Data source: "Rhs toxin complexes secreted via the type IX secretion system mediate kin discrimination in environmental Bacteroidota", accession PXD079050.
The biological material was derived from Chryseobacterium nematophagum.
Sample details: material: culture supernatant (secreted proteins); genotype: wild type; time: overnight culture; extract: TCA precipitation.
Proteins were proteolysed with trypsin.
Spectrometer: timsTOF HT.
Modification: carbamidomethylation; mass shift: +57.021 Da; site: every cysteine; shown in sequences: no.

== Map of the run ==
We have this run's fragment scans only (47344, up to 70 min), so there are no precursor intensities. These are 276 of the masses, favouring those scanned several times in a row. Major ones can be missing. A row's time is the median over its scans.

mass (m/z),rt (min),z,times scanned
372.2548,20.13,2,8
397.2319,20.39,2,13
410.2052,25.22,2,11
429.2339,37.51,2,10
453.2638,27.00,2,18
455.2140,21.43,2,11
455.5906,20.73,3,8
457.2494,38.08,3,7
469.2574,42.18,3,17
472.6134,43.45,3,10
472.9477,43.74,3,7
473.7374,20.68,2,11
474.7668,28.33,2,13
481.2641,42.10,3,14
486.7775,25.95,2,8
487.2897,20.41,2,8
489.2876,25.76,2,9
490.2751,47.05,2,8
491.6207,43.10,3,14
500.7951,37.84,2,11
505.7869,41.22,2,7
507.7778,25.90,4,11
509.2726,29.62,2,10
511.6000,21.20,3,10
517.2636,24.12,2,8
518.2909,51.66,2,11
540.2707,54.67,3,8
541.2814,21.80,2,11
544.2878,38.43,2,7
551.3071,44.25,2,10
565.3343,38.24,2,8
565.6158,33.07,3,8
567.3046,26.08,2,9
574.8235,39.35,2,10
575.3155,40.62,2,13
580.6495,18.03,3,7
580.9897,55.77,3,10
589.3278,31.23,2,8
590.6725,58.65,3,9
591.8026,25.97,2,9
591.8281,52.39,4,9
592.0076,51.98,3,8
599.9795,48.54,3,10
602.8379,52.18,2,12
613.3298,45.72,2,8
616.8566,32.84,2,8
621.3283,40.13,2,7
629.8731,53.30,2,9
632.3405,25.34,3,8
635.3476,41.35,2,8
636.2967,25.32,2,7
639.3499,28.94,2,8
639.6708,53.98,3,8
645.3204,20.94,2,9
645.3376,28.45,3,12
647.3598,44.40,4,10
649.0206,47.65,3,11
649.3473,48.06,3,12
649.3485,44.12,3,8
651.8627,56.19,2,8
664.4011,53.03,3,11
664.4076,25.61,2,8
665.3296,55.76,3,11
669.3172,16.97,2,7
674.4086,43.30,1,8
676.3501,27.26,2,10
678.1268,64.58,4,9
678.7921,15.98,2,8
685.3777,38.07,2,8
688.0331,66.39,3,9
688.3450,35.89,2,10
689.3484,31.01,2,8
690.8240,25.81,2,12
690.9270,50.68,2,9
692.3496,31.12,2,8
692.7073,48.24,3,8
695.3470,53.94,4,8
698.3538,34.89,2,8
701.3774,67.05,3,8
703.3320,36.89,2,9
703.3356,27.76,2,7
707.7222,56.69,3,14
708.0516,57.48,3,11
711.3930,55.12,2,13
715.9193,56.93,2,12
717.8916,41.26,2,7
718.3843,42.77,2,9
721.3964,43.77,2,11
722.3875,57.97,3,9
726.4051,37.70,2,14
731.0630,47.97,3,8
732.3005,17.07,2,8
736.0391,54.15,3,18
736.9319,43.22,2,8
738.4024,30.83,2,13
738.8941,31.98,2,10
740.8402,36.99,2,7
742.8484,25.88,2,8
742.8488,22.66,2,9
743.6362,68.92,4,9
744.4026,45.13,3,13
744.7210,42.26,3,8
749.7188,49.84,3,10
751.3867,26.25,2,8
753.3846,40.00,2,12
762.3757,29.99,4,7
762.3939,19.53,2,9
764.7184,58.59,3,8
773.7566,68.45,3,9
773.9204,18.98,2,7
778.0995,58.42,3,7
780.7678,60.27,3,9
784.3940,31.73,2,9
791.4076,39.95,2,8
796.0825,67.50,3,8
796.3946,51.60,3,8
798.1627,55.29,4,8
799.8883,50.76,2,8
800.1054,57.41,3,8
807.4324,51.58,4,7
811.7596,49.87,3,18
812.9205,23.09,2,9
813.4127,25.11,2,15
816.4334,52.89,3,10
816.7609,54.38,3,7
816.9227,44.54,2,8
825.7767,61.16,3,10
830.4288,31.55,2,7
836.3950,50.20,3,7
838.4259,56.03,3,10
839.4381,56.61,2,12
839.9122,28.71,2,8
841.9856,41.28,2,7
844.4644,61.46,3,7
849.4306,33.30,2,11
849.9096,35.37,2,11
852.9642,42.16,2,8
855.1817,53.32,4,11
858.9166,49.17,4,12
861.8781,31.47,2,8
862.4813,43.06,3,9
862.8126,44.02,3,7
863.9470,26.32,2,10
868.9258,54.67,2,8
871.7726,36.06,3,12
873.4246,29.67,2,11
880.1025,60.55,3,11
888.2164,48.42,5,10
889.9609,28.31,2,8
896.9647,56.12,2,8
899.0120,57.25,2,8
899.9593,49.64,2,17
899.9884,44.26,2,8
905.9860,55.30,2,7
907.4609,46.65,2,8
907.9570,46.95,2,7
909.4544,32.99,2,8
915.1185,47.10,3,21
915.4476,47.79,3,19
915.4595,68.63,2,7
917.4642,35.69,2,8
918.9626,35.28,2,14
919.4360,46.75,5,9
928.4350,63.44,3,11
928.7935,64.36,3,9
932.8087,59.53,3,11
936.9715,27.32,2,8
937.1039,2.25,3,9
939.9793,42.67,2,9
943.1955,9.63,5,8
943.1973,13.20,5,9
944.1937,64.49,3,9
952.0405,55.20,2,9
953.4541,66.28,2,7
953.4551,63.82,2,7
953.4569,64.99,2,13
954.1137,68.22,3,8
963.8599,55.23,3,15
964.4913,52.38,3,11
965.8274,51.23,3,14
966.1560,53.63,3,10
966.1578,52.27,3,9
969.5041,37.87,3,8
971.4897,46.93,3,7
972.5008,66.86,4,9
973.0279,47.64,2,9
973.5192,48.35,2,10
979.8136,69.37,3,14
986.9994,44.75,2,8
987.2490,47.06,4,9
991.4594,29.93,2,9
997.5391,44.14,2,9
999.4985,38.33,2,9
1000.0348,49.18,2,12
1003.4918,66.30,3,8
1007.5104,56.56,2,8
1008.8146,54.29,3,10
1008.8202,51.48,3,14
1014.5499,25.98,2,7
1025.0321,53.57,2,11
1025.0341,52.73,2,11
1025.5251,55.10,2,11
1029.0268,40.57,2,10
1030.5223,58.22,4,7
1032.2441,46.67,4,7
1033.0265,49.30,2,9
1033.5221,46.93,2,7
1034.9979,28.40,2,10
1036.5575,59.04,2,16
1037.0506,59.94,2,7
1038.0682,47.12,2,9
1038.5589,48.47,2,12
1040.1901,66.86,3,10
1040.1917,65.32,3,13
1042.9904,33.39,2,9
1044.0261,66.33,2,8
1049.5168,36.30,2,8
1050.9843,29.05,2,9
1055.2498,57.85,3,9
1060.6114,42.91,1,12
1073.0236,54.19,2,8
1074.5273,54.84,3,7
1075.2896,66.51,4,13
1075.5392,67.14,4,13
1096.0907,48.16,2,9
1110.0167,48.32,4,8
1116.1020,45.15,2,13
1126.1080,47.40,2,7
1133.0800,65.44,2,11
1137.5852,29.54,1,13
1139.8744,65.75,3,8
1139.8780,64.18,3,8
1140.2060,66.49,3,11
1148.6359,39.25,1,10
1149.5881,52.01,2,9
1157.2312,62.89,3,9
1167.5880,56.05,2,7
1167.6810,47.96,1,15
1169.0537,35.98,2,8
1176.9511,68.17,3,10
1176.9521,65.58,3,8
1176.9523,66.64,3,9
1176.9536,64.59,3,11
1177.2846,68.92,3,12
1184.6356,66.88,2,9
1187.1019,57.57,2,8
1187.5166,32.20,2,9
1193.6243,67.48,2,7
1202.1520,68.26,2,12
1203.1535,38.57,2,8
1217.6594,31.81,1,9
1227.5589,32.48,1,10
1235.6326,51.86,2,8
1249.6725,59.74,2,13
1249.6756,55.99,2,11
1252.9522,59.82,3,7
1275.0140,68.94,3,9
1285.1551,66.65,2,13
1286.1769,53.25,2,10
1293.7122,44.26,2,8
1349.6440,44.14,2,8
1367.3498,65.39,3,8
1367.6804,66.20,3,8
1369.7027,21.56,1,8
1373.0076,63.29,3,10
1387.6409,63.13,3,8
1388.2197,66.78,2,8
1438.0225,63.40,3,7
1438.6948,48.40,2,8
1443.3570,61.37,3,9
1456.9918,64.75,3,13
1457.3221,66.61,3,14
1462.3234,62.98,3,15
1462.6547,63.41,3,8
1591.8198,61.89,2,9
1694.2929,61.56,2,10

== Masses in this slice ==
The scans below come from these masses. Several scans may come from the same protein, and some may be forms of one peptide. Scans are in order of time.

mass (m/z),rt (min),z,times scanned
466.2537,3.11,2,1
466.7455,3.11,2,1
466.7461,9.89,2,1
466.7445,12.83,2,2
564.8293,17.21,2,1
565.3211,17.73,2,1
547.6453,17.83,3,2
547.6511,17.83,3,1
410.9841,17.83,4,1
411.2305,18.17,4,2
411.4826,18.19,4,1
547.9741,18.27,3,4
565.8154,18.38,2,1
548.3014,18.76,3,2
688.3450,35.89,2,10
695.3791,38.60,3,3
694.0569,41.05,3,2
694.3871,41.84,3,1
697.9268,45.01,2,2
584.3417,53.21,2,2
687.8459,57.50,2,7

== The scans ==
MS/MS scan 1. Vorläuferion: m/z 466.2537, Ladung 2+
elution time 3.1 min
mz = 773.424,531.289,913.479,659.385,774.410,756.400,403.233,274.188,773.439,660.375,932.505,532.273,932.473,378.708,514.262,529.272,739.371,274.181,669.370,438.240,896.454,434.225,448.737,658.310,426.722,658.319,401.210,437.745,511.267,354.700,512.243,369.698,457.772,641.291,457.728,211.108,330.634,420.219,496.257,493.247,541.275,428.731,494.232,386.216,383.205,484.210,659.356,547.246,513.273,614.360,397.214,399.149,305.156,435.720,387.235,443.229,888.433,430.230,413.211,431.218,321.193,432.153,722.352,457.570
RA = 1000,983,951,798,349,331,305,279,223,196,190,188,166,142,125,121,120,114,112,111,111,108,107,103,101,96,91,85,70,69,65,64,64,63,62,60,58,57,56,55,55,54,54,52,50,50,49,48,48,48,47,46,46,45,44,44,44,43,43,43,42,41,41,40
Fragment assignments:
- y6, 773.424
- y4, 531.289
- y5, 659.385
- y6-NH3, 756.400
- y3, 403.233
- y2, 274.188
- y6-NH3++, 378.708
- y4-NH3, 514.262
- b5, 529.272
- b7-H2O, 739.371
- b6, 658.319
- b4, 401.210
- y7++, 437.745
- b5-H2O, 511.267
- b5-NH3, 512.243
- b6-NH3, 641.291
- y7-H2O++, 428.731
- b4-H2O, 383.205
- y4-H2O, 513.273
- y5-H2O++, 321.193
Interpretation: GTNKQEVR
Chance of being right: 0.99
Other possibilities: -
Protein: T9SS C-terminal target domain-containing protein (D1632_04965, A0A3M7LFJ5)

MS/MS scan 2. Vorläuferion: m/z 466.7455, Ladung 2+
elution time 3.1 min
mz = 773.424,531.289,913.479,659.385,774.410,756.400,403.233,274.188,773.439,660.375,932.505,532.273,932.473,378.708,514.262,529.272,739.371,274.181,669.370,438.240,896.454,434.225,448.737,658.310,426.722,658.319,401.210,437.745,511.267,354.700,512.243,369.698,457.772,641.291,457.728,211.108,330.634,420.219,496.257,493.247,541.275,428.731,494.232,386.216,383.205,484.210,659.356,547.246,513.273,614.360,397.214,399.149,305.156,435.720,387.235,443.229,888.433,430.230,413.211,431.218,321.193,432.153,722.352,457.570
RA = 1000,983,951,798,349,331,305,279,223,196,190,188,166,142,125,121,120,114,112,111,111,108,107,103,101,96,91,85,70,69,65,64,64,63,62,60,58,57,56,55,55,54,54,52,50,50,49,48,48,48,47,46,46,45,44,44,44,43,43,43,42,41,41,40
Fragment assignments:
- y6, 773.424
- y4, 531.289
- y5, 659.385
- y6-NH3, 756.400
- y3, 403.233
- y2, 274.188
- y6-NH3++, 378.708
- y4-NH3, 514.262
- b5, 529.272
- b7-H2O, 739.371
- b6, 658.319
- b4, 401.210
- y7++, 437.745
- b5-H2O, 511.267
- b5-NH3, 512.243
- b6-NH3, 641.291
- y7-H2O++, 428.731
- b4-H2O, 383.205
- y4-H2O, 513.273
- y5-H2O++, 321.193
Interpretation: GTNKQEVR via the M+1 peak
Chance of being right: 0.55
Other possibilities: GTN[Deamidated]KQEVR 0.25; GTNKQ[Deamidated]EVR 0.05
Protein: T9SS C-terminal target domain-containing protein (D1632_04965, A0A3M7LFJ5)

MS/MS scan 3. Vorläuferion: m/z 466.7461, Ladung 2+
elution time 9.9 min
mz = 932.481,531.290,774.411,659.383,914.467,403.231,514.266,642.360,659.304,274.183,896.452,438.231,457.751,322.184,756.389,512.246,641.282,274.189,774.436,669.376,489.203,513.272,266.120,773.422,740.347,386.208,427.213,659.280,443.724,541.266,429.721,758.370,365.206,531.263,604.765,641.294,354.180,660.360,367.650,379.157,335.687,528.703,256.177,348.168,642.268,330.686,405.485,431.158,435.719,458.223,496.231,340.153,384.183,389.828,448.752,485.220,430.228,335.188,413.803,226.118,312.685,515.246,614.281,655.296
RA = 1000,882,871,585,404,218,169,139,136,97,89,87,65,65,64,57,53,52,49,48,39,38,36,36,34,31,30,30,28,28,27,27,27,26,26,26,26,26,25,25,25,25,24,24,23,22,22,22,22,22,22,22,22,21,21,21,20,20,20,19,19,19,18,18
Relative to scan 1, the neutral mass is about 0.98 Da heavier. Shared peaks include that scan's y2, y3, y4 and y5. Shifted by that mass, divided by the ion's charge: that scan's b6 to 659.304, y6 to 774.411, y7++ to 438.231.
Fragment assignments:
- p, 932.481
- y4, 531.290
- y6, 774.411
- y5, 659.383
- y3, 403.231
- y4-NH3, 514.266
- y5-NH3, 642.360
- b6, 659.304
- y7++, 438.231
- y6-H2O, 756.389
- b5-H2O, 512.246
- y2, 274.189
- y4-H2O, 513.272
- b7-H2O, 740.347
- y3-NH3, 386.208
- y7-NH3++, 429.721
- b7, 758.370
- b6-H2O, 641.294
- y2-H2O, 256.177
- b6-NH3, 642.268
- b4-H2O, 384.183
Interpretation: GTN[Deamidated]KQEVR
Chance of being right: 0.99
Other possibilities: -
Protein: T9SS C-terminal target domain-containing protein (D1632_04965, A0A3M7LFJ5)

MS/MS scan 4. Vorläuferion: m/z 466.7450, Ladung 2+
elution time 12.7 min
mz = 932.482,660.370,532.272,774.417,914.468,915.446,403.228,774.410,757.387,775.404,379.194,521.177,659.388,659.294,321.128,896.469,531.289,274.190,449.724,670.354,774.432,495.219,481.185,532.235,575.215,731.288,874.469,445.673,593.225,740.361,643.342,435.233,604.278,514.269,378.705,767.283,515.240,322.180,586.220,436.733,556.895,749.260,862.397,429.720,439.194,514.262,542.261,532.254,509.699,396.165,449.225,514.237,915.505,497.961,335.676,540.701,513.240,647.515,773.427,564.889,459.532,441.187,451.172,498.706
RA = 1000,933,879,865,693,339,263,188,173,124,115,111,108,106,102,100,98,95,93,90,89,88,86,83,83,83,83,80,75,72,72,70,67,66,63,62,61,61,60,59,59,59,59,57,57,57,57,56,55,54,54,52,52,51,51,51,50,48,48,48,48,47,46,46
The same precursor as scan 3, but 3 min later. A modification may sit on another residue here, which would move the fragments between the two sites. Shared peaks include that scan's b6, y2, y3 and y6.
Fragment assignments:
- p, 932.482
- y5, 660.370
- y4, 532.272
- y3, 403.228
- y6, 774.410
- y6-NH3, 757.387
- y6-NH3++, 379.194
- b6, 659.294
- y2, 274.190
- b7-H2O, 740.361
- y5-NH3, 643.342
- y6-H2O++, 378.705
- y4-NH3, 515.240
- y5-NH3++, 322.180
- y7-NH3++, 429.720
- y4-H2O, 514.262
- b5-NH3, 513.240
Interpretation: GTNKQ[Deamidated]EVR
Chance of being right: 0.99
Other possibilities: -
Protein: T9SS C-terminal target domain-containing protein (D1632_04965, A0A3M7LFJ5)

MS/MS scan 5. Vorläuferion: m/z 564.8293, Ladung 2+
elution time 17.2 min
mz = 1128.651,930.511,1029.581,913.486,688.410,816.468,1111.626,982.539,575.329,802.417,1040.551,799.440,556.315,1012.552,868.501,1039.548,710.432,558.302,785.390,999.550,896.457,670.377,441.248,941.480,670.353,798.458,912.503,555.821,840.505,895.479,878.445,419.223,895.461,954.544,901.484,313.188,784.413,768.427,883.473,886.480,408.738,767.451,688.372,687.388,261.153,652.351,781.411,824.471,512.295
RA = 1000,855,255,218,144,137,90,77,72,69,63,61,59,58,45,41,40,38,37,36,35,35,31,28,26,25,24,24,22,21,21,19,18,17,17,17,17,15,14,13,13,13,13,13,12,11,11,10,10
Fragment assignments:
- p, 1128.651
- y8, 930.511
- y9, 1029.581
- y8-NH3, 913.486
- y6, 688.410
- y7, 816.468
- b9, 982.539
- y5, 575.329
- y7-NH3, 799.440
- p-NH3++, 556.315
- y9-NH3, 1012.552
- b8, 868.501
- b6, 710.432
- y5-NH3, 558.302
- b4, 441.248
- y7-H2O, 798.458
- y8-H2O, 912.503
- p-H2O++, 555.821
- a8, 840.505
- y4, 419.223
- a9, 954.544
- b3, 313.188
- y7++, 408.738
- b7, 767.451
- y2, 261.153
- internal NQIR, 512.295
Interpretation: VVNQIRGTNK
Chance of being right: 0.99
Other possibilities: -
Protein: T9SS C-terminal target domain-containing protein (D1632_04965, A0A3M7LFJ5)

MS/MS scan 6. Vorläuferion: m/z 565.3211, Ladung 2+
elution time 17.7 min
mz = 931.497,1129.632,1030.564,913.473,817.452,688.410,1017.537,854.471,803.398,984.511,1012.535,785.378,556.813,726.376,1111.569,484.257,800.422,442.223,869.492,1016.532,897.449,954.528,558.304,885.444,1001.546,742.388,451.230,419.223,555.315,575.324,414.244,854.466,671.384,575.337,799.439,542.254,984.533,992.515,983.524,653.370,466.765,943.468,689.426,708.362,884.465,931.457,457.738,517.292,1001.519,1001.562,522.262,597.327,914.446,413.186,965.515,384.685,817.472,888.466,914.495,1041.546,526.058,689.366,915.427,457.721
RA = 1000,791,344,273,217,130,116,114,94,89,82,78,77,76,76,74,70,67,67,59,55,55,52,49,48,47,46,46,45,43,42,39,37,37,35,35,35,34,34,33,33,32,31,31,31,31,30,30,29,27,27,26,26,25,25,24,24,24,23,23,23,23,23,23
Relative to scan 5, the neutral mass is about 0.98 Da heavier. Recurring here: that scan's y4, y5 and y6. Moved by the same mass: scan 5's b4 to 442.223, b8 to 869.492, b9 to 983.524, y7 to 817.452, y8 to 931.497.
Fragment assignments:
- y8, 931.497
- p, 1129.632
- y9, 1030.564
- y8-H2O, 913.473
- y7, 817.452
- y6, 688.410
- p-NH3++, 556.813
- y7-NH3, 800.422
- b4, 442.223
- b8, 869.492
- y5-NH3, 558.304
- y4, 419.223
- b5, 555.315
- y5, 575.324
- y6-NH3, 671.384
- y7-H2O, 799.439
- b9 13C, 984.533
- b9, 983.524
- y8-NH3++, 457.738
- b9-H2O, 965.515
Interpretation: VVNQ[Deamidated]IRGTNK
Chance of being right: 0.99
Other possibilities: -
Protein: T9SS C-terminal target domain-containing protein (D1632_04965, A0A3M7LFJ5)

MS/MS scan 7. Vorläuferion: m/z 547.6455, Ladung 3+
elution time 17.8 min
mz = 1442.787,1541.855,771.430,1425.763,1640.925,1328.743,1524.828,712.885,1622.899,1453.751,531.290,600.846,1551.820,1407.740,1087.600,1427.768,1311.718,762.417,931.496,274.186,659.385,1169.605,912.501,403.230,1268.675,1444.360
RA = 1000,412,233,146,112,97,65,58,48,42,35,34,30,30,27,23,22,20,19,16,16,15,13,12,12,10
Compared with scan 5, this peptide measures about 512.27 Da heavier. Moved by the same mass: that scan's y4 to 931.496 (y8 here), y5 to 1087.600 (y9 here), y7 to 1328.743 (y11 here), y8 to 1442.787 (y12 here), y9 to 1541.855 (y13 here).
Fragment assignments:
- y12, 1442.787
- y13, 1541.855
- y13++, 771.430
- y12-NH3, 1425.763
- p, 1640.925
- y11, 1328.743
- y13-NH3, 1524.828
- y12-H2O++, 712.885
- y4, 531.290
- y10++, 600.846
- y9, 1087.600
- y11-NH3, 1311.718
- y8, 931.496
- y2, 274.186
- y5, 659.385
- y3, 403.230
Interpretation: VVNQIRGTNKQEVR
Chance of being right: 0.99
Other possibilities: -
Protein: T9SS C-terminal target domain-containing protein (D1632_04965, A0A3M7LFJ5)

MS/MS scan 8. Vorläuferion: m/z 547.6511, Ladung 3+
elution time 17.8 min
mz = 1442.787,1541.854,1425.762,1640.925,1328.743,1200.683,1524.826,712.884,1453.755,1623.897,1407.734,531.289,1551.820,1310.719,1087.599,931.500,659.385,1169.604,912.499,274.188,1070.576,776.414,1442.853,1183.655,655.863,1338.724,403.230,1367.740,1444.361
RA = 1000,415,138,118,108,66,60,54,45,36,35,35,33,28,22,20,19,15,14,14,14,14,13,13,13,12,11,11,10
The same precursor as scan 7 and at about the same time. Shared peaks include scan 7's y3, y4, y5, y8, y9, y11, y12 and y13.
Fragment assignments:
- y12, 1442.787
- y13, 1541.854
- y12-NH3, 1425.762
- p, 1640.925
- y11, 1328.743
- y10, 1200.683
- y13-NH3, 1524.826
- y4, 531.289
- y9, 1087.599
- y8, 931.500
- y5, 659.385
- y2, 274.188
- y9-NH3, 1070.576
- y10-NH3, 1183.655
- y11-H2O++, 655.863
- y3, 403.230
- b12, 1367.740
Interpretation: VVNQIRGTNKQEVR
Chance of being right: 0.99
Other possibilities: -
Protein: T9SS C-terminal target domain-containing protein (D1632_04965, A0A3M7LFJ5)

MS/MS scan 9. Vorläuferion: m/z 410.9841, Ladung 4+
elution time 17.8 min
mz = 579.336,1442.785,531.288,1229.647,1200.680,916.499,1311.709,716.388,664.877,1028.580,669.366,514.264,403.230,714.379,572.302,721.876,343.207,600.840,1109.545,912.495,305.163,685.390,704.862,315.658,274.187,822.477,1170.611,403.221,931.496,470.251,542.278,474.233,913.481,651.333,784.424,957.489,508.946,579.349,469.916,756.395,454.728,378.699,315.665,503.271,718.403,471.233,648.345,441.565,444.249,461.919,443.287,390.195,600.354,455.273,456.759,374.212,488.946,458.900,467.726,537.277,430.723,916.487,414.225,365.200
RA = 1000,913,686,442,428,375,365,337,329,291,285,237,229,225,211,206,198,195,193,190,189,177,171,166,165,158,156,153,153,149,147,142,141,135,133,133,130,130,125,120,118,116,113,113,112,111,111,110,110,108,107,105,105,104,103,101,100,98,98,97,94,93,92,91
The same neutral mass as scan 7, at another charge and at about the same time. Shared peaks include scan 7's y2, y3, y4, y8, y10++ and y12.
Fragment assignments:
- y12, 1442.785
- y4, 531.288
- y10, 1200.680
- y11-NH3, 1311.709
- y11++, 664.877
- y4-NH3, 514.264
- y3, 403.230
- y10++, 600.840
- y2, 274.187
- y8, 931.496
- y8-H2O, 913.481
- y6-NH3, 756.395
- y6-NH3++, 378.699
- internal QIRG, 455.273
Interpretation: VVNQIRGTNKQEVR
Chance of being right: 0.99
Other possibilities: -
Protein: T9SS C-terminal target domain-containing protein (D1632_04965, A0A3M7LFJ5)

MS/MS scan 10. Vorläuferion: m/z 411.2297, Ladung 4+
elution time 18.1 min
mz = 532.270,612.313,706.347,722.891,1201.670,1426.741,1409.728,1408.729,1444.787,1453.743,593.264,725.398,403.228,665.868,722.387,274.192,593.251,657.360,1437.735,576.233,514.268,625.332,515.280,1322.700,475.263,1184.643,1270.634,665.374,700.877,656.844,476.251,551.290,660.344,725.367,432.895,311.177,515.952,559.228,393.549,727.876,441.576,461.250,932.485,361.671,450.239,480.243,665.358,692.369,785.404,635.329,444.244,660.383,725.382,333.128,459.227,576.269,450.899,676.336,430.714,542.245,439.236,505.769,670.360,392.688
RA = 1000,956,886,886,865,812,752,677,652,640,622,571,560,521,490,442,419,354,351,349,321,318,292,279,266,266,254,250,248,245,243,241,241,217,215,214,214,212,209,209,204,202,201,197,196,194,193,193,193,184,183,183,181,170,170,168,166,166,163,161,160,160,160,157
Relative to scan 7, the neutral mass is about 0.98 Da heavier. The peaks in common include that scan's y2 and y3. Moved by the same mass: that scan's y4 to 532.270, y8 to 932.485.
Fragment assignments:
- y4, 532.270
- y10, 1201.670
- y12-NH3, 1426.741
- b13-H2O++, 725.398
- y3, 403.228
- y12++, 722.387
- y2, 274.192
- y4-H2O, 514.268
- y10-NH3, 1184.643
- y11-NH3++, 656.844
- y8, 932.485
- y11++, 665.358
Interpretation: VVNQIRGTNKQ[Deamidated]EVR
Chance of being right: 0.95
Other possibilities: -
Protein: T9SS C-terminal target domain-containing protein (D1632_04965, A0A3M7LFJ5)

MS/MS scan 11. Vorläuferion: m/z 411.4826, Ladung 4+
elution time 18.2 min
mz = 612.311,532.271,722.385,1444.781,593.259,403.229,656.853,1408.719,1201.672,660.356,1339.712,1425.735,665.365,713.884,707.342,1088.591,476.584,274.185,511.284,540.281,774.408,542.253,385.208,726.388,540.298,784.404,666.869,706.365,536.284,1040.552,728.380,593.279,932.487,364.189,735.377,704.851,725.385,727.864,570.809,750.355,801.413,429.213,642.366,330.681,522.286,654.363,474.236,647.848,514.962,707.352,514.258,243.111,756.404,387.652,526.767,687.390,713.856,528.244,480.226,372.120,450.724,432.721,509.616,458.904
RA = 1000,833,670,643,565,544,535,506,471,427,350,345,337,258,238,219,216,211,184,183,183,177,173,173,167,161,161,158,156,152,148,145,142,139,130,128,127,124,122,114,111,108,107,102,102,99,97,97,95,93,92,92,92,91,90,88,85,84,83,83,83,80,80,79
Fragment assignments:
- y4, 532.271
- y12++, 722.385
- y3, 403.229
- y11-NH3++, 656.853
- y10, 1201.672
- y5, 660.356
- y12-H2O, 1425.735
- y11++, 665.365
- y12-NH3++, 713.884
- y9, 1088.591
- y2, 274.185
- y6, 774.408
- y9-NH3++, 536.284
- y8, 932.487
- b13-H2O++, 725.385
- y5-H2O, 642.366
- y5++, 330.681
- y4-H2O, 514.258
- y6-H2O, 756.404
Interpretation: VVNQIRGTNKQ[Deamidated]EVR via the M+1 peak
Chance of being right: 0.90
Other possibilities: -
Protein: T9SS C-terminal target domain-containing protein (D1632_04965, A0A3M7LFJ5)

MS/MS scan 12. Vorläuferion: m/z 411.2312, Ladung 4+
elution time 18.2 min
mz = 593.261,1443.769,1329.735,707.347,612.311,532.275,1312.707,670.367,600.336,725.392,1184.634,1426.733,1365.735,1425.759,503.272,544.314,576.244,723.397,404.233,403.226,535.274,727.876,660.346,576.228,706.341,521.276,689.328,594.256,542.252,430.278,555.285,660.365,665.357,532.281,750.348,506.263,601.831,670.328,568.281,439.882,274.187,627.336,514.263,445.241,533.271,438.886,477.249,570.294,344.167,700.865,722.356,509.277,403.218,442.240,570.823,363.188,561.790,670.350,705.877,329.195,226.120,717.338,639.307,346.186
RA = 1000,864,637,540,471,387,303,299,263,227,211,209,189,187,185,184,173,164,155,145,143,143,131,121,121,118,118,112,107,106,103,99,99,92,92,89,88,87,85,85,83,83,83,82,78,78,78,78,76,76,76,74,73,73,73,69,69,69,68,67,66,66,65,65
Same precursor as scan 10 and at about the same time. Shared peaks include that scan's y2, y3, y4 and y11++.
Fragment assignments:
- y12, 1443.769
- y11, 1329.735
- y4, 532.275
- y11-NH3, 1312.707
- b13-H2O++, 725.392
- y10-NH3, 1184.634
- y12-NH3, 1426.733
- y12-H2O, 1425.759
- y3, 403.226
- y5, 660.365
- y11++, 665.357
- y2, 274.187
- y4-H2O, 514.263
Interpretation: VVNQIRGTNKQ[Deamidated]EVR
Chance of being right: 0.85
Other possibilities: -
Protein: T9SS C-terminal target domain-containing protein (D1632_04965, A0A3M7LFJ5)

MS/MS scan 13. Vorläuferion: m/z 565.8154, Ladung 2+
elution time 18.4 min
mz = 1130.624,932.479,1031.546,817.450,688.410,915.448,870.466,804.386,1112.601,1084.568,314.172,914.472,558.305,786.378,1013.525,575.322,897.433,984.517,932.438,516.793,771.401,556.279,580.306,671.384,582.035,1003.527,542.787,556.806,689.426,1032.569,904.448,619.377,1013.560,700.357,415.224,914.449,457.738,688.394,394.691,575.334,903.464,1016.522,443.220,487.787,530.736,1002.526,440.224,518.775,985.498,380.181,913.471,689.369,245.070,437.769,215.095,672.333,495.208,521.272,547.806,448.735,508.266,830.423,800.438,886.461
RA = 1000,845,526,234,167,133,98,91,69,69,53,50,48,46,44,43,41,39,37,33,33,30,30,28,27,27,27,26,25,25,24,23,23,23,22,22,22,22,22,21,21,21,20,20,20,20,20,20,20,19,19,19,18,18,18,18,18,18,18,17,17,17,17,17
Against scan 6, this peptide measures about 0.99 Da heavier. Recurring here: scan 6's y5, y6 and y7. Shifted by that mass: that scan's b4 to 443.220, b8 to 870.466, b9 to 984.517, y8 to 932.479, y9 to 1031.546.
Fragment assignments:
- y8, 932.479
- y9, 1031.546
- y7, 817.450
- y6, 688.410
- y8-NH3, 915.448
- b8, 870.466
- b3, 314.172
- y8-H2O, 914.472
- y5-NH3, 558.305
- y9-H2O, 1013.525
- y5, 575.322
- b9, 984.517
- y6-NH3, 671.384
- p-H2O++, 556.806
- y8-H2O++, 457.738
- b4, 443.220
Interpretation: VVN[Deamidated]Q[Deamidated]IRGTNK
Chance of being right: 0.99
Other possibilities: -
Protein: T9SS C-terminal target domain-containing protein (D1632_04965, A0A3M7LFJ5)

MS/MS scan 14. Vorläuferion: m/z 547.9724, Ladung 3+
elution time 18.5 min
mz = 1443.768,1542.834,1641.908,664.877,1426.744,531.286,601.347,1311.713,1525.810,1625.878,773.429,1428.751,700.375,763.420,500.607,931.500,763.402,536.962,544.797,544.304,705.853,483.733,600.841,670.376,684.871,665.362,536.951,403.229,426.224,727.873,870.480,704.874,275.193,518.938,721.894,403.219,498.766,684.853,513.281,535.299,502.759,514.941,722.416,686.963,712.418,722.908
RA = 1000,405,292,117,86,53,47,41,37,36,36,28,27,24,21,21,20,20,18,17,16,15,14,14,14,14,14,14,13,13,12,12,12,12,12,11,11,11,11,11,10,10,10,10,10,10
Against scan 8, this peptide measures about 0.96 Da heavier. Shared peaks include scan 8's y3, y4 and y8. Moved by the same mass: scan 8's y12 to 1443.768, y13 to 1542.834.
Fragment assignments:
- y12, 1443.768
- y13, 1542.834
- p, 1641.908
- y11++, 664.877
- y12-NH3, 1426.744
- y4, 531.286
- y11-NH3, 1311.713
- y13-NH3, 1525.810
- y6, 773.429
- y8, 931.500
- y13-NH3++, 763.402
- y9++, 544.304
- y10++, 600.841
- b12++, 684.871
- y3, 403.229
- y4-H2O, 513.281
- y9-H2O++, 535.299
Interpretation: VVN[Deamidated]QIRGTNKQEVR
Chance of being right: 0.85
Other possibilities: VVNQ[Deamidated]IRGTNKQEVR 0.10
Protein: T9SS C-terminal target domain-containing protein (D1632_04965, A0A3M7LFJ5)

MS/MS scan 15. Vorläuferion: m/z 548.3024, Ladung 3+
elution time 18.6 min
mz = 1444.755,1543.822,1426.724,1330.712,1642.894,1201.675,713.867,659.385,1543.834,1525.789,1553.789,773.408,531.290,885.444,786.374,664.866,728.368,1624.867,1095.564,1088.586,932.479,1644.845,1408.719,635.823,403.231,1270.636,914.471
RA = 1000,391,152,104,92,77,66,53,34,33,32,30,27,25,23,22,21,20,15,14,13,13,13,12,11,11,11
Against scan 12, the neutral mass is about 0.99 Da heavier. Shared peaks include scan 12's y3. Shifted by that mass: scan 12's y11 to 1330.712, y12 to 1444.755.
Fragment assignments:
- y12, 1444.755
- y13, 1543.822
- y11, 1330.712
- p, 1642.894
- y10, 1201.675
- y5, 659.385
- y4, 531.290
- y9, 1088.586
- y8, 932.479
- y3, 403.231
- y8-H2O, 914.471
Interpretation: VVNQ[Deamidated]IRGTN[Deamidated]KQEVR
Chance of being right: 0.85
Other possibilities: VVN[Deamidated]QIRGTN[Deamidated]KQEVR 0.05
Protein: T9SS C-terminal target domain-containing protein (D1632_04965, A0A3M7LFJ5)

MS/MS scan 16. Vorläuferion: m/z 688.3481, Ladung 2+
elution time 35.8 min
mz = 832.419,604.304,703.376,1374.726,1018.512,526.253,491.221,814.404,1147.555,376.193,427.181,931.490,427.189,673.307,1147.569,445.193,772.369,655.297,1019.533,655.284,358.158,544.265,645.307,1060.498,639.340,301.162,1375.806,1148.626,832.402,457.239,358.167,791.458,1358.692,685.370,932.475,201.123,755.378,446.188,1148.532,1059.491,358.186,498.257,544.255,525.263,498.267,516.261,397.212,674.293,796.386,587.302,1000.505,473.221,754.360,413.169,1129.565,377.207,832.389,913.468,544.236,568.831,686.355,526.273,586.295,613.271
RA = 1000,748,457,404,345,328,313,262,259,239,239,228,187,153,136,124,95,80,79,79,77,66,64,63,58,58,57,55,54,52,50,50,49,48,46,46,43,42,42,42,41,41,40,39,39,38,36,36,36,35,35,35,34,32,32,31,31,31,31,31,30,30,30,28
Fragment assignments:
- y8, 832.419
- y6, 604.304
- y7, 703.376
- y10, 1018.512
- b5-H2O, 526.253
- y5, 491.221
- y8-H2O, 814.404
- y11, 1147.555
- y4, 376.193
- b4-H2O, 427.181
- y9, 931.490
- b6, 673.307
- b4, 445.193
- b7, 772.369
- b6-H2O, 655.297
- b3, 358.158
- b5, 544.265
- a6, 645.307
- y3-H2O, 301.162
- y9-H2O++, 457.239
- y7-H2O, 685.370
- a2, 201.123
- y4-H2O, 358.186
- y10-H2O, 1000.505
- b7-H2O, 754.360
- y11-H2O, 1129.565
- y9-H2O, 913.468
- y7-NH3, 686.355
- y6-H2O, 586.295
Interpretation: N[Deamidated]IESVEVIDGSGR
Chance of being right: 0.90
Other possibilities: -
Protein: T9SS C-terminal target domain-containing protein (D1632_04965, A0A3M7LFJ5)

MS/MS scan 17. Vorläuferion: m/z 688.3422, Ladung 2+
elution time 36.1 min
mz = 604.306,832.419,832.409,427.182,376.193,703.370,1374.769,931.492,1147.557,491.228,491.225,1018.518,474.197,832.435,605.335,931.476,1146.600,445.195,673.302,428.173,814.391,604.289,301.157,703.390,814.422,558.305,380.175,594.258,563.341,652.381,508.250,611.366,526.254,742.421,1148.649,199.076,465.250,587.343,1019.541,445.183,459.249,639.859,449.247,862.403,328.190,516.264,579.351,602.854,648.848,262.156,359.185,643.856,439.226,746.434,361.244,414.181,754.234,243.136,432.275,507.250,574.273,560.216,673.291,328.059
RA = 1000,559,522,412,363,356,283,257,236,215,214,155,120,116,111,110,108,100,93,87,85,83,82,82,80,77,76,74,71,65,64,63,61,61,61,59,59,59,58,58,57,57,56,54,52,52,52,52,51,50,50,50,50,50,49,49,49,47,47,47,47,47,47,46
The same precursor as scan 16 and at about the same time. Recurring here: scan 16's y4, y5, y6, y7, y8, y9, y10 and y11.
Fragment assignments:
- y6, 604.306
- y8, 832.419
- b4-H2O, 427.182
- y4, 376.193
- y7, 703.370
- y9, 931.492
- y11, 1147.557
- y5, 491.225
- y10, 1018.518
- y5-NH3, 474.197
- b4, 445.195
- b6, 673.302
- b4-NH3, 428.173
- y3-H2O, 301.157
- b5-H2O, 526.254
- internal IE, 243.136
- y11++, 574.273
Interpretation: N[Deamidated]IESVEVIDGSGR
Chance of being right: 0.98
Other possibilities: -
Protein: T9SS C-terminal target domain-containing protein (D1632_04965, A0A3M7LFJ5)

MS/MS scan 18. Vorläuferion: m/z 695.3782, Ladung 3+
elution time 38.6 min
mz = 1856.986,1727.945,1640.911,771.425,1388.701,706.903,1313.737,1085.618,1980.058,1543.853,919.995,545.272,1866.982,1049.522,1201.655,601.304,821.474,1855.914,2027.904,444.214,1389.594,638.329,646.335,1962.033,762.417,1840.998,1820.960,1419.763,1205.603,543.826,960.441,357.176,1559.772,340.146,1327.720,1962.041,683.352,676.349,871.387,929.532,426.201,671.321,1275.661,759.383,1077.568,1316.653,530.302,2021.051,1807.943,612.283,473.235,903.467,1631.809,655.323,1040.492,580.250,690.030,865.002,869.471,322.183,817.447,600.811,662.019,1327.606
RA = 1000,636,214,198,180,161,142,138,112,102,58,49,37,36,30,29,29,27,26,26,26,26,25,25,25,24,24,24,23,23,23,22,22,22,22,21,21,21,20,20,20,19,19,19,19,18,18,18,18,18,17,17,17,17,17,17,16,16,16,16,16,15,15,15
Fragment assignments:
- y17, 1856.986
- y16, 1727.945
- y15, 1640.911
- y14++, 771.425
- y13++, 706.903
- y12, 1313.737
- y10, 1085.618
- y17-H2O++, 919.995
- b4, 444.214
- y14-H2O++, 762.417
- b3, 357.176
- b4-H2O, 426.201
- y4, 530.302
Interpretation: NIESVEVIDGSGRVVNQIR
Chance of being right: 0.90
Other possibilities: -
Protein: T9SS C-terminal target domain-containing protein (D1632_04965, A0A3M7LFJ5)

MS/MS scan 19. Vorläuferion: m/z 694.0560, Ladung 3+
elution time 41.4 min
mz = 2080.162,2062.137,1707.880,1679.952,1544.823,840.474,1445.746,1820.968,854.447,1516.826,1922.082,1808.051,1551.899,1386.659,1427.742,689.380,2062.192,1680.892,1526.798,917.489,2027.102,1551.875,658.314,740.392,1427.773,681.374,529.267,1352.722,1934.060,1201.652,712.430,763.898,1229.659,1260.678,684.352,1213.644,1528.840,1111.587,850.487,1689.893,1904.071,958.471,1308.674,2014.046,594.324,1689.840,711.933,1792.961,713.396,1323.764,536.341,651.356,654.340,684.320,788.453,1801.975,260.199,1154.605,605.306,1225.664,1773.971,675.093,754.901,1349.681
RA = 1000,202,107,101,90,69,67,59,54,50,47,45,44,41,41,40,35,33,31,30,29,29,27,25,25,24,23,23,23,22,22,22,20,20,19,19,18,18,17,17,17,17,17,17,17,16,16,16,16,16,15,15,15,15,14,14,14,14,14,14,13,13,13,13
Compared with scan 1, the neutral mass is about 1148.65 Da heavier. Recurring here: scan 1's b5 and b6. Moved by the same mass: scan 1's y3 to 1551.899 (y14 here), y4 to 1679.952 (y15 here), y5 to 1808.051 (y16 here), y6 to 1922.082 (y17 here).
Fragment assignments:
- p, 2080.162
- b16, 1707.880
- y15, 1679.952
- b15, 1544.823
- y15++, 840.474
- b14, 1445.746
- b17, 1820.968
- b16++, 854.447
- a15, 1516.826
- y17, 1922.082
- y16, 1808.051
- y14, 1551.899
- b14-H2O, 1427.742
- b15-H2O, 1526.798
- b6, 658.314
- b5, 529.267
- b18, 1934.060
- y13++ 13C, 712.430
- b15-H2O++, 763.898
- b11-NH3, 1213.644
- y8, 850.487
- b16-H2O, 1689.893
- y17-H2O, 1904.071
- y13++, 711.933
- y12, 1323.764
- y4, 536.341
- b12++, 651.356
- y2, 260.199
Interpretation: GTNKQEVRFGIASGVYLLK
Chance of being right: 0.99
Other possibilities: -
Protein: T9SS C-terminal target domain-containing protein (D1632_04965, A0A3M7LFJ5)

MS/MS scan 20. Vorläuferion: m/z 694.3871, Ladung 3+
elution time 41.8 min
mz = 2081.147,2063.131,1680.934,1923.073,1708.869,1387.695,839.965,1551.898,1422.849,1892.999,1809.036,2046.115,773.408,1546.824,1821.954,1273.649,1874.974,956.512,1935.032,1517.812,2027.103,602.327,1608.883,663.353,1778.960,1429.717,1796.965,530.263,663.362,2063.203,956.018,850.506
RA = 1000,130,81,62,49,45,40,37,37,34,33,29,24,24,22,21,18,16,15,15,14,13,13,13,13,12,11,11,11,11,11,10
Against scan 19, the neutral mass is about 0.99 Da heavier. Shared peaks include that scan's y8 and y14. Moved by the same mass: that scan's b5 to 530.263, b16 to 1708.869, b17 to 1821.954, b18 to 1935.032, y15 to 1680.934.
Fragment assignments:
- p, 2081.147
- y15, 1680.934
- y17, 1923.073
- b16, 1708.869
- y14, 1551.898
- y13, 1422.849
- y16, 1809.036
- b15++, 773.408
- b17, 1821.954
- b18, 1935.032
- b14-NH3, 1429.717
- b5, 530.263
- y8, 850.506
Interpretation: GTNKQ[Deamidated]EVRFGIASGVYLLK
Chance of being right: 0.90
Other possibilities: GTN[Deamidated]KQEVRFGIASGVYLLK 0.10
Protein: T9SS C-terminal target domain-containing protein (D1632_04965, A0A3M7LFJ5)

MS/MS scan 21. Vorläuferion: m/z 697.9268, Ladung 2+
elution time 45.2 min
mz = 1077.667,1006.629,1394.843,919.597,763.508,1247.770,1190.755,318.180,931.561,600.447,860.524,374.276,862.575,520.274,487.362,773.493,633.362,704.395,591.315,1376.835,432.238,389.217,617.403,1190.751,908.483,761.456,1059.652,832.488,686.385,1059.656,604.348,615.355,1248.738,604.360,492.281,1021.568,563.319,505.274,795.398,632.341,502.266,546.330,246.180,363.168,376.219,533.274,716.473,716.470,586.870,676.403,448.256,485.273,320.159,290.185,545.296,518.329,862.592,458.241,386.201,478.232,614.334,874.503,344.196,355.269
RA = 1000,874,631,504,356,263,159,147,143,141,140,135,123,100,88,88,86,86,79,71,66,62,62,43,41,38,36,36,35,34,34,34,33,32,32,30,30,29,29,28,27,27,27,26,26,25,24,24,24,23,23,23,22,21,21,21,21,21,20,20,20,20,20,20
Fragment assignments:
- y10, 1077.667
- y9, 1006.629
- p, 1394.843
- y8, 919.597
- y6, 763.508
- y12, 1247.770
- b3, 318.180
- y5, 600.447
- y3, 374.276
- y7, 862.575
- y4, 487.362
- b4, 389.217
- y11, 1190.751
- b9, 908.483
- y10-H2O, 1059.656
- a7, 604.348
- b12, 1248.738
- b10, 1021.568
- a6, 505.274
- b8, 795.398
- b7, 632.341
- y2, 246.180
- b6, 533.274
- y11-H2O++, 586.870
- internal GVY, 320.159
- a3, 290.185
- internal YLLK, 518.329
- b5-H2O, 458.241
- b7-H2O, 614.334
- internal LLK, 355.269
Interpretation: FGIASGVYLLKVK
Chance of being right: 0.99
Other possibilities: -
Protein: T9SS C-terminal target domain-containing protein (D1632_04965, A0A3M7LFJ5)

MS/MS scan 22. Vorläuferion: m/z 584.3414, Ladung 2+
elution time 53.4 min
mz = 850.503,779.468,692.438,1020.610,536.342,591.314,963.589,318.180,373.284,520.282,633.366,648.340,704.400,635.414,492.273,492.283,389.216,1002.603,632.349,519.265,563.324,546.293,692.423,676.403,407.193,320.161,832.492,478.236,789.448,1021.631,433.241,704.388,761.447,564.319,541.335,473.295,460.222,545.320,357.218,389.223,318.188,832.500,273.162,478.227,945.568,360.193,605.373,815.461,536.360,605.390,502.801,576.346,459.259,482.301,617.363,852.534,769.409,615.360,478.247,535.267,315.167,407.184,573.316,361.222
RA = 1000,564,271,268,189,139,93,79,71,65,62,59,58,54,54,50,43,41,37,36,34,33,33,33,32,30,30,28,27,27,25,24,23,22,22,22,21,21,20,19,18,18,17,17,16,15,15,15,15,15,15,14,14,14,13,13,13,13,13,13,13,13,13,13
Compared with scan 21, the neutral mass is about 227.17 Da lighter. Recurring here: scan 21's b3, b4 and b7. Moved by the same mass: that scan's y5 to 373.284 (y3 here), y6 to 536.342 (y4 here), y7 to 635.414 (y5 here), y8 to 692.438 (y6 here), y9 to 779.468 (y7 here).
Fragment assignments:
- y8, 850.503
- y7, 779.468
- y6, 692.438
- y10, 1020.610
- y4, 536.342
- y9, 963.589
- b3, 318.180
- y3, 373.284
- y5, 635.414
- b4, 389.216
- y10-H2O, 1002.603
- b7, 632.349
- internal SGVY, 407.193
- internal GVY, 320.161
- y8-H2O, 832.492
- y7-H2O, 761.447
- y9-H2O++, 473.295
- y9-H2O, 945.568
- y9++, 482.301
- internal ASGV, 315.167
- a4, 361.222
Interpretation: FGIASGVYLLK
Chance of being right: 0.99
Other possibilities: -
Protein: T9SS C-terminal target domain-containing protein (D1632_04965, A0A3M7LFJ5)

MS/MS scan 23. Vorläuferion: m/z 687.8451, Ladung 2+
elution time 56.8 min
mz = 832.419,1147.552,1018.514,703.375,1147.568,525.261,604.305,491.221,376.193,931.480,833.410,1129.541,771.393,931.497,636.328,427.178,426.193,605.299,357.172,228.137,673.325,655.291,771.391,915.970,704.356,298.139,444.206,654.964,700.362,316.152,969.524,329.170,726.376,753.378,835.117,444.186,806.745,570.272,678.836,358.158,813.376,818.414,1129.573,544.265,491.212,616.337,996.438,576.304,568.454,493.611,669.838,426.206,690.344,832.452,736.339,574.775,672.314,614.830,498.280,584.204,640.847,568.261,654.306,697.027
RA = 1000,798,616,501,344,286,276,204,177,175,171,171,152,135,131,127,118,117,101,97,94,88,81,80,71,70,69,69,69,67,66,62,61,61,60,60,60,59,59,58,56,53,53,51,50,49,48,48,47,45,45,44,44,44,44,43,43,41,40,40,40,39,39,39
Relative to scan 17, this peptide measures about 0.99 Da lighter. The peaks in common include that scan's y4, y5, y6, y7, y8, y9, y10 and y11. Moved by the same mass: that scan's b4 to 444.206, b6 to 672.314.
Fragment assignments:
- y8, 832.419
- y11, 1147.552
- y10, 1018.514
- y7, 703.375
- b5-H2O, 525.261
- y6, 604.305
- y5, 491.221
- y4, 376.193
- y9, 931.480
- y11-H2O, 1129.541
- b4-NH3, 427.178
- b4-H2O, 426.193
- b3, 357.172
- b2, 228.137
- b6-NH3, 655.291
- b7, 771.391
- internal ESV-H2O, 298.139
- b4, 444.206
- internal ESV, 316.152
- b7-H2O, 753.378
- p-H2O++, 678.836
- b6, 672.314
- b6-H2O, 654.306
Interpretation: NIESVEVIDGSGR
Chance of being right: 0.99
Other possibilities: -
Protein: T9SS C-terminal target domain-containing protein (D1632_04965, A0A3M7LFJ5)

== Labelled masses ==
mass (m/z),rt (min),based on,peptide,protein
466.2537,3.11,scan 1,GTNKQEVR,T9SS C-terminal target domain-containing protein (A0A3M7LFJ5)
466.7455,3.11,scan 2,GTNKQEVR via the M+1 peak (modification uncertain),T9SS C-terminal target domain-containing protein (A0A3M7LFJ5)
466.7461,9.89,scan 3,GTN[Deamidated]KQEVR,T9SS C-terminal target domain-containing protein (A0A3M7LFJ5)
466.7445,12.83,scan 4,GTNKQ[Deamidated]EVR,T9SS C-terminal target domain-containing protein (A0A3M7LFJ5)
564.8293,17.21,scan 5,VVNQIRGTNK,T9SS C-terminal target domain-containing protein (A0A3M7LFJ5)
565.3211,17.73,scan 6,VVNQ[Deamidated]IRGTNK,T9SS C-terminal target domain-containing protein (A0A3M7LFJ5)
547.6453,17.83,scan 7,VVNQIRGTNKQEVR,T9SS C-terminal target domain-containing protein (A0A3M7LFJ5)
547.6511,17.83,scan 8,VVNQIRGTNKQEVR,T9SS C-terminal target domain-containing protein (A0A3M7LFJ5)
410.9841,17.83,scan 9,VVNQIRGTNKQEVR,T9SS C-terminal target domain-containing protein (A0A3M7LFJ5)
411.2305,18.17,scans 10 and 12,VVNQIRGTNKQ[Deamidated]EVR,T9SS C-terminal target domain-containing protein (A0A3M7LFJ5)
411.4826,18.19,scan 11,VVNQIRGTNKQ[Deamidated]EVR via the M+1 peak,T9SS C-terminal target domain-containing protein (A0A3M7LFJ5)
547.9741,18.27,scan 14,VVN[Deamidated]QIRGTNKQEVR (site uncertain),T9SS C-terminal target domain-containing protein (A0A3M7LFJ5)
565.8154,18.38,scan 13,VVN[Deamidated]Q[Deamidated]IRGTNK,T9SS C-terminal target domain-containing protein (A0A3M7LFJ5)
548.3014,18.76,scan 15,VVNQ[Deamidated]IRGTN[Deamidated]KQEVR (site uncertain),T9SS C-terminal target domain-containing protein (A0A3M7LFJ5)
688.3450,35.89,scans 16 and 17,N[Deamidated]IESVEVIDGSGR,T9SS C-terminal target domain-containing protein (A0A3M7LFJ5)
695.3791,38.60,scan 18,NIESVEVIDGSGRVVNQIR,T9SS C-terminal target domain-containing protein (A0A3M7LFJ5)
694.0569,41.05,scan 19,GTNKQEVRFGIASGVYLLK,T9SS C-terminal target domain-containing protein (A0A3M7LFJ5)
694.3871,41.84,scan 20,GTNKQ[Deamidated]EVRFGIASGVYLLK (site uncertain),T9SS C-terminal target domain-containing protein (A0A3M7LFJ5)
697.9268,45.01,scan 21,FGIASGVYLLKVK,T9SS C-terminal target domain-containing protein (A0A3M7LFJ5)
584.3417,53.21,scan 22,FGIASGVYLLK,T9SS C-terminal target domain-containing protein (A0A3M7LFJ5)
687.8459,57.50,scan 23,NIESVEVIDGSGR,T9SS C-terminal target domain-containing protein (A0A3M7LFJ5)

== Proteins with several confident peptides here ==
- Scans 1, 2, 3, 4, 5, 6, 7, 8, 9, 10, 11, 12, 13, 14, 15, 16, 17, 18, 19, 20, 21, 22 and 23: 8 peptides of T9SS C-terminal target domain-containing protein (D1632_04965, A0A3M7LFJ5). These scans cover residues 755-794 of its 806 residues.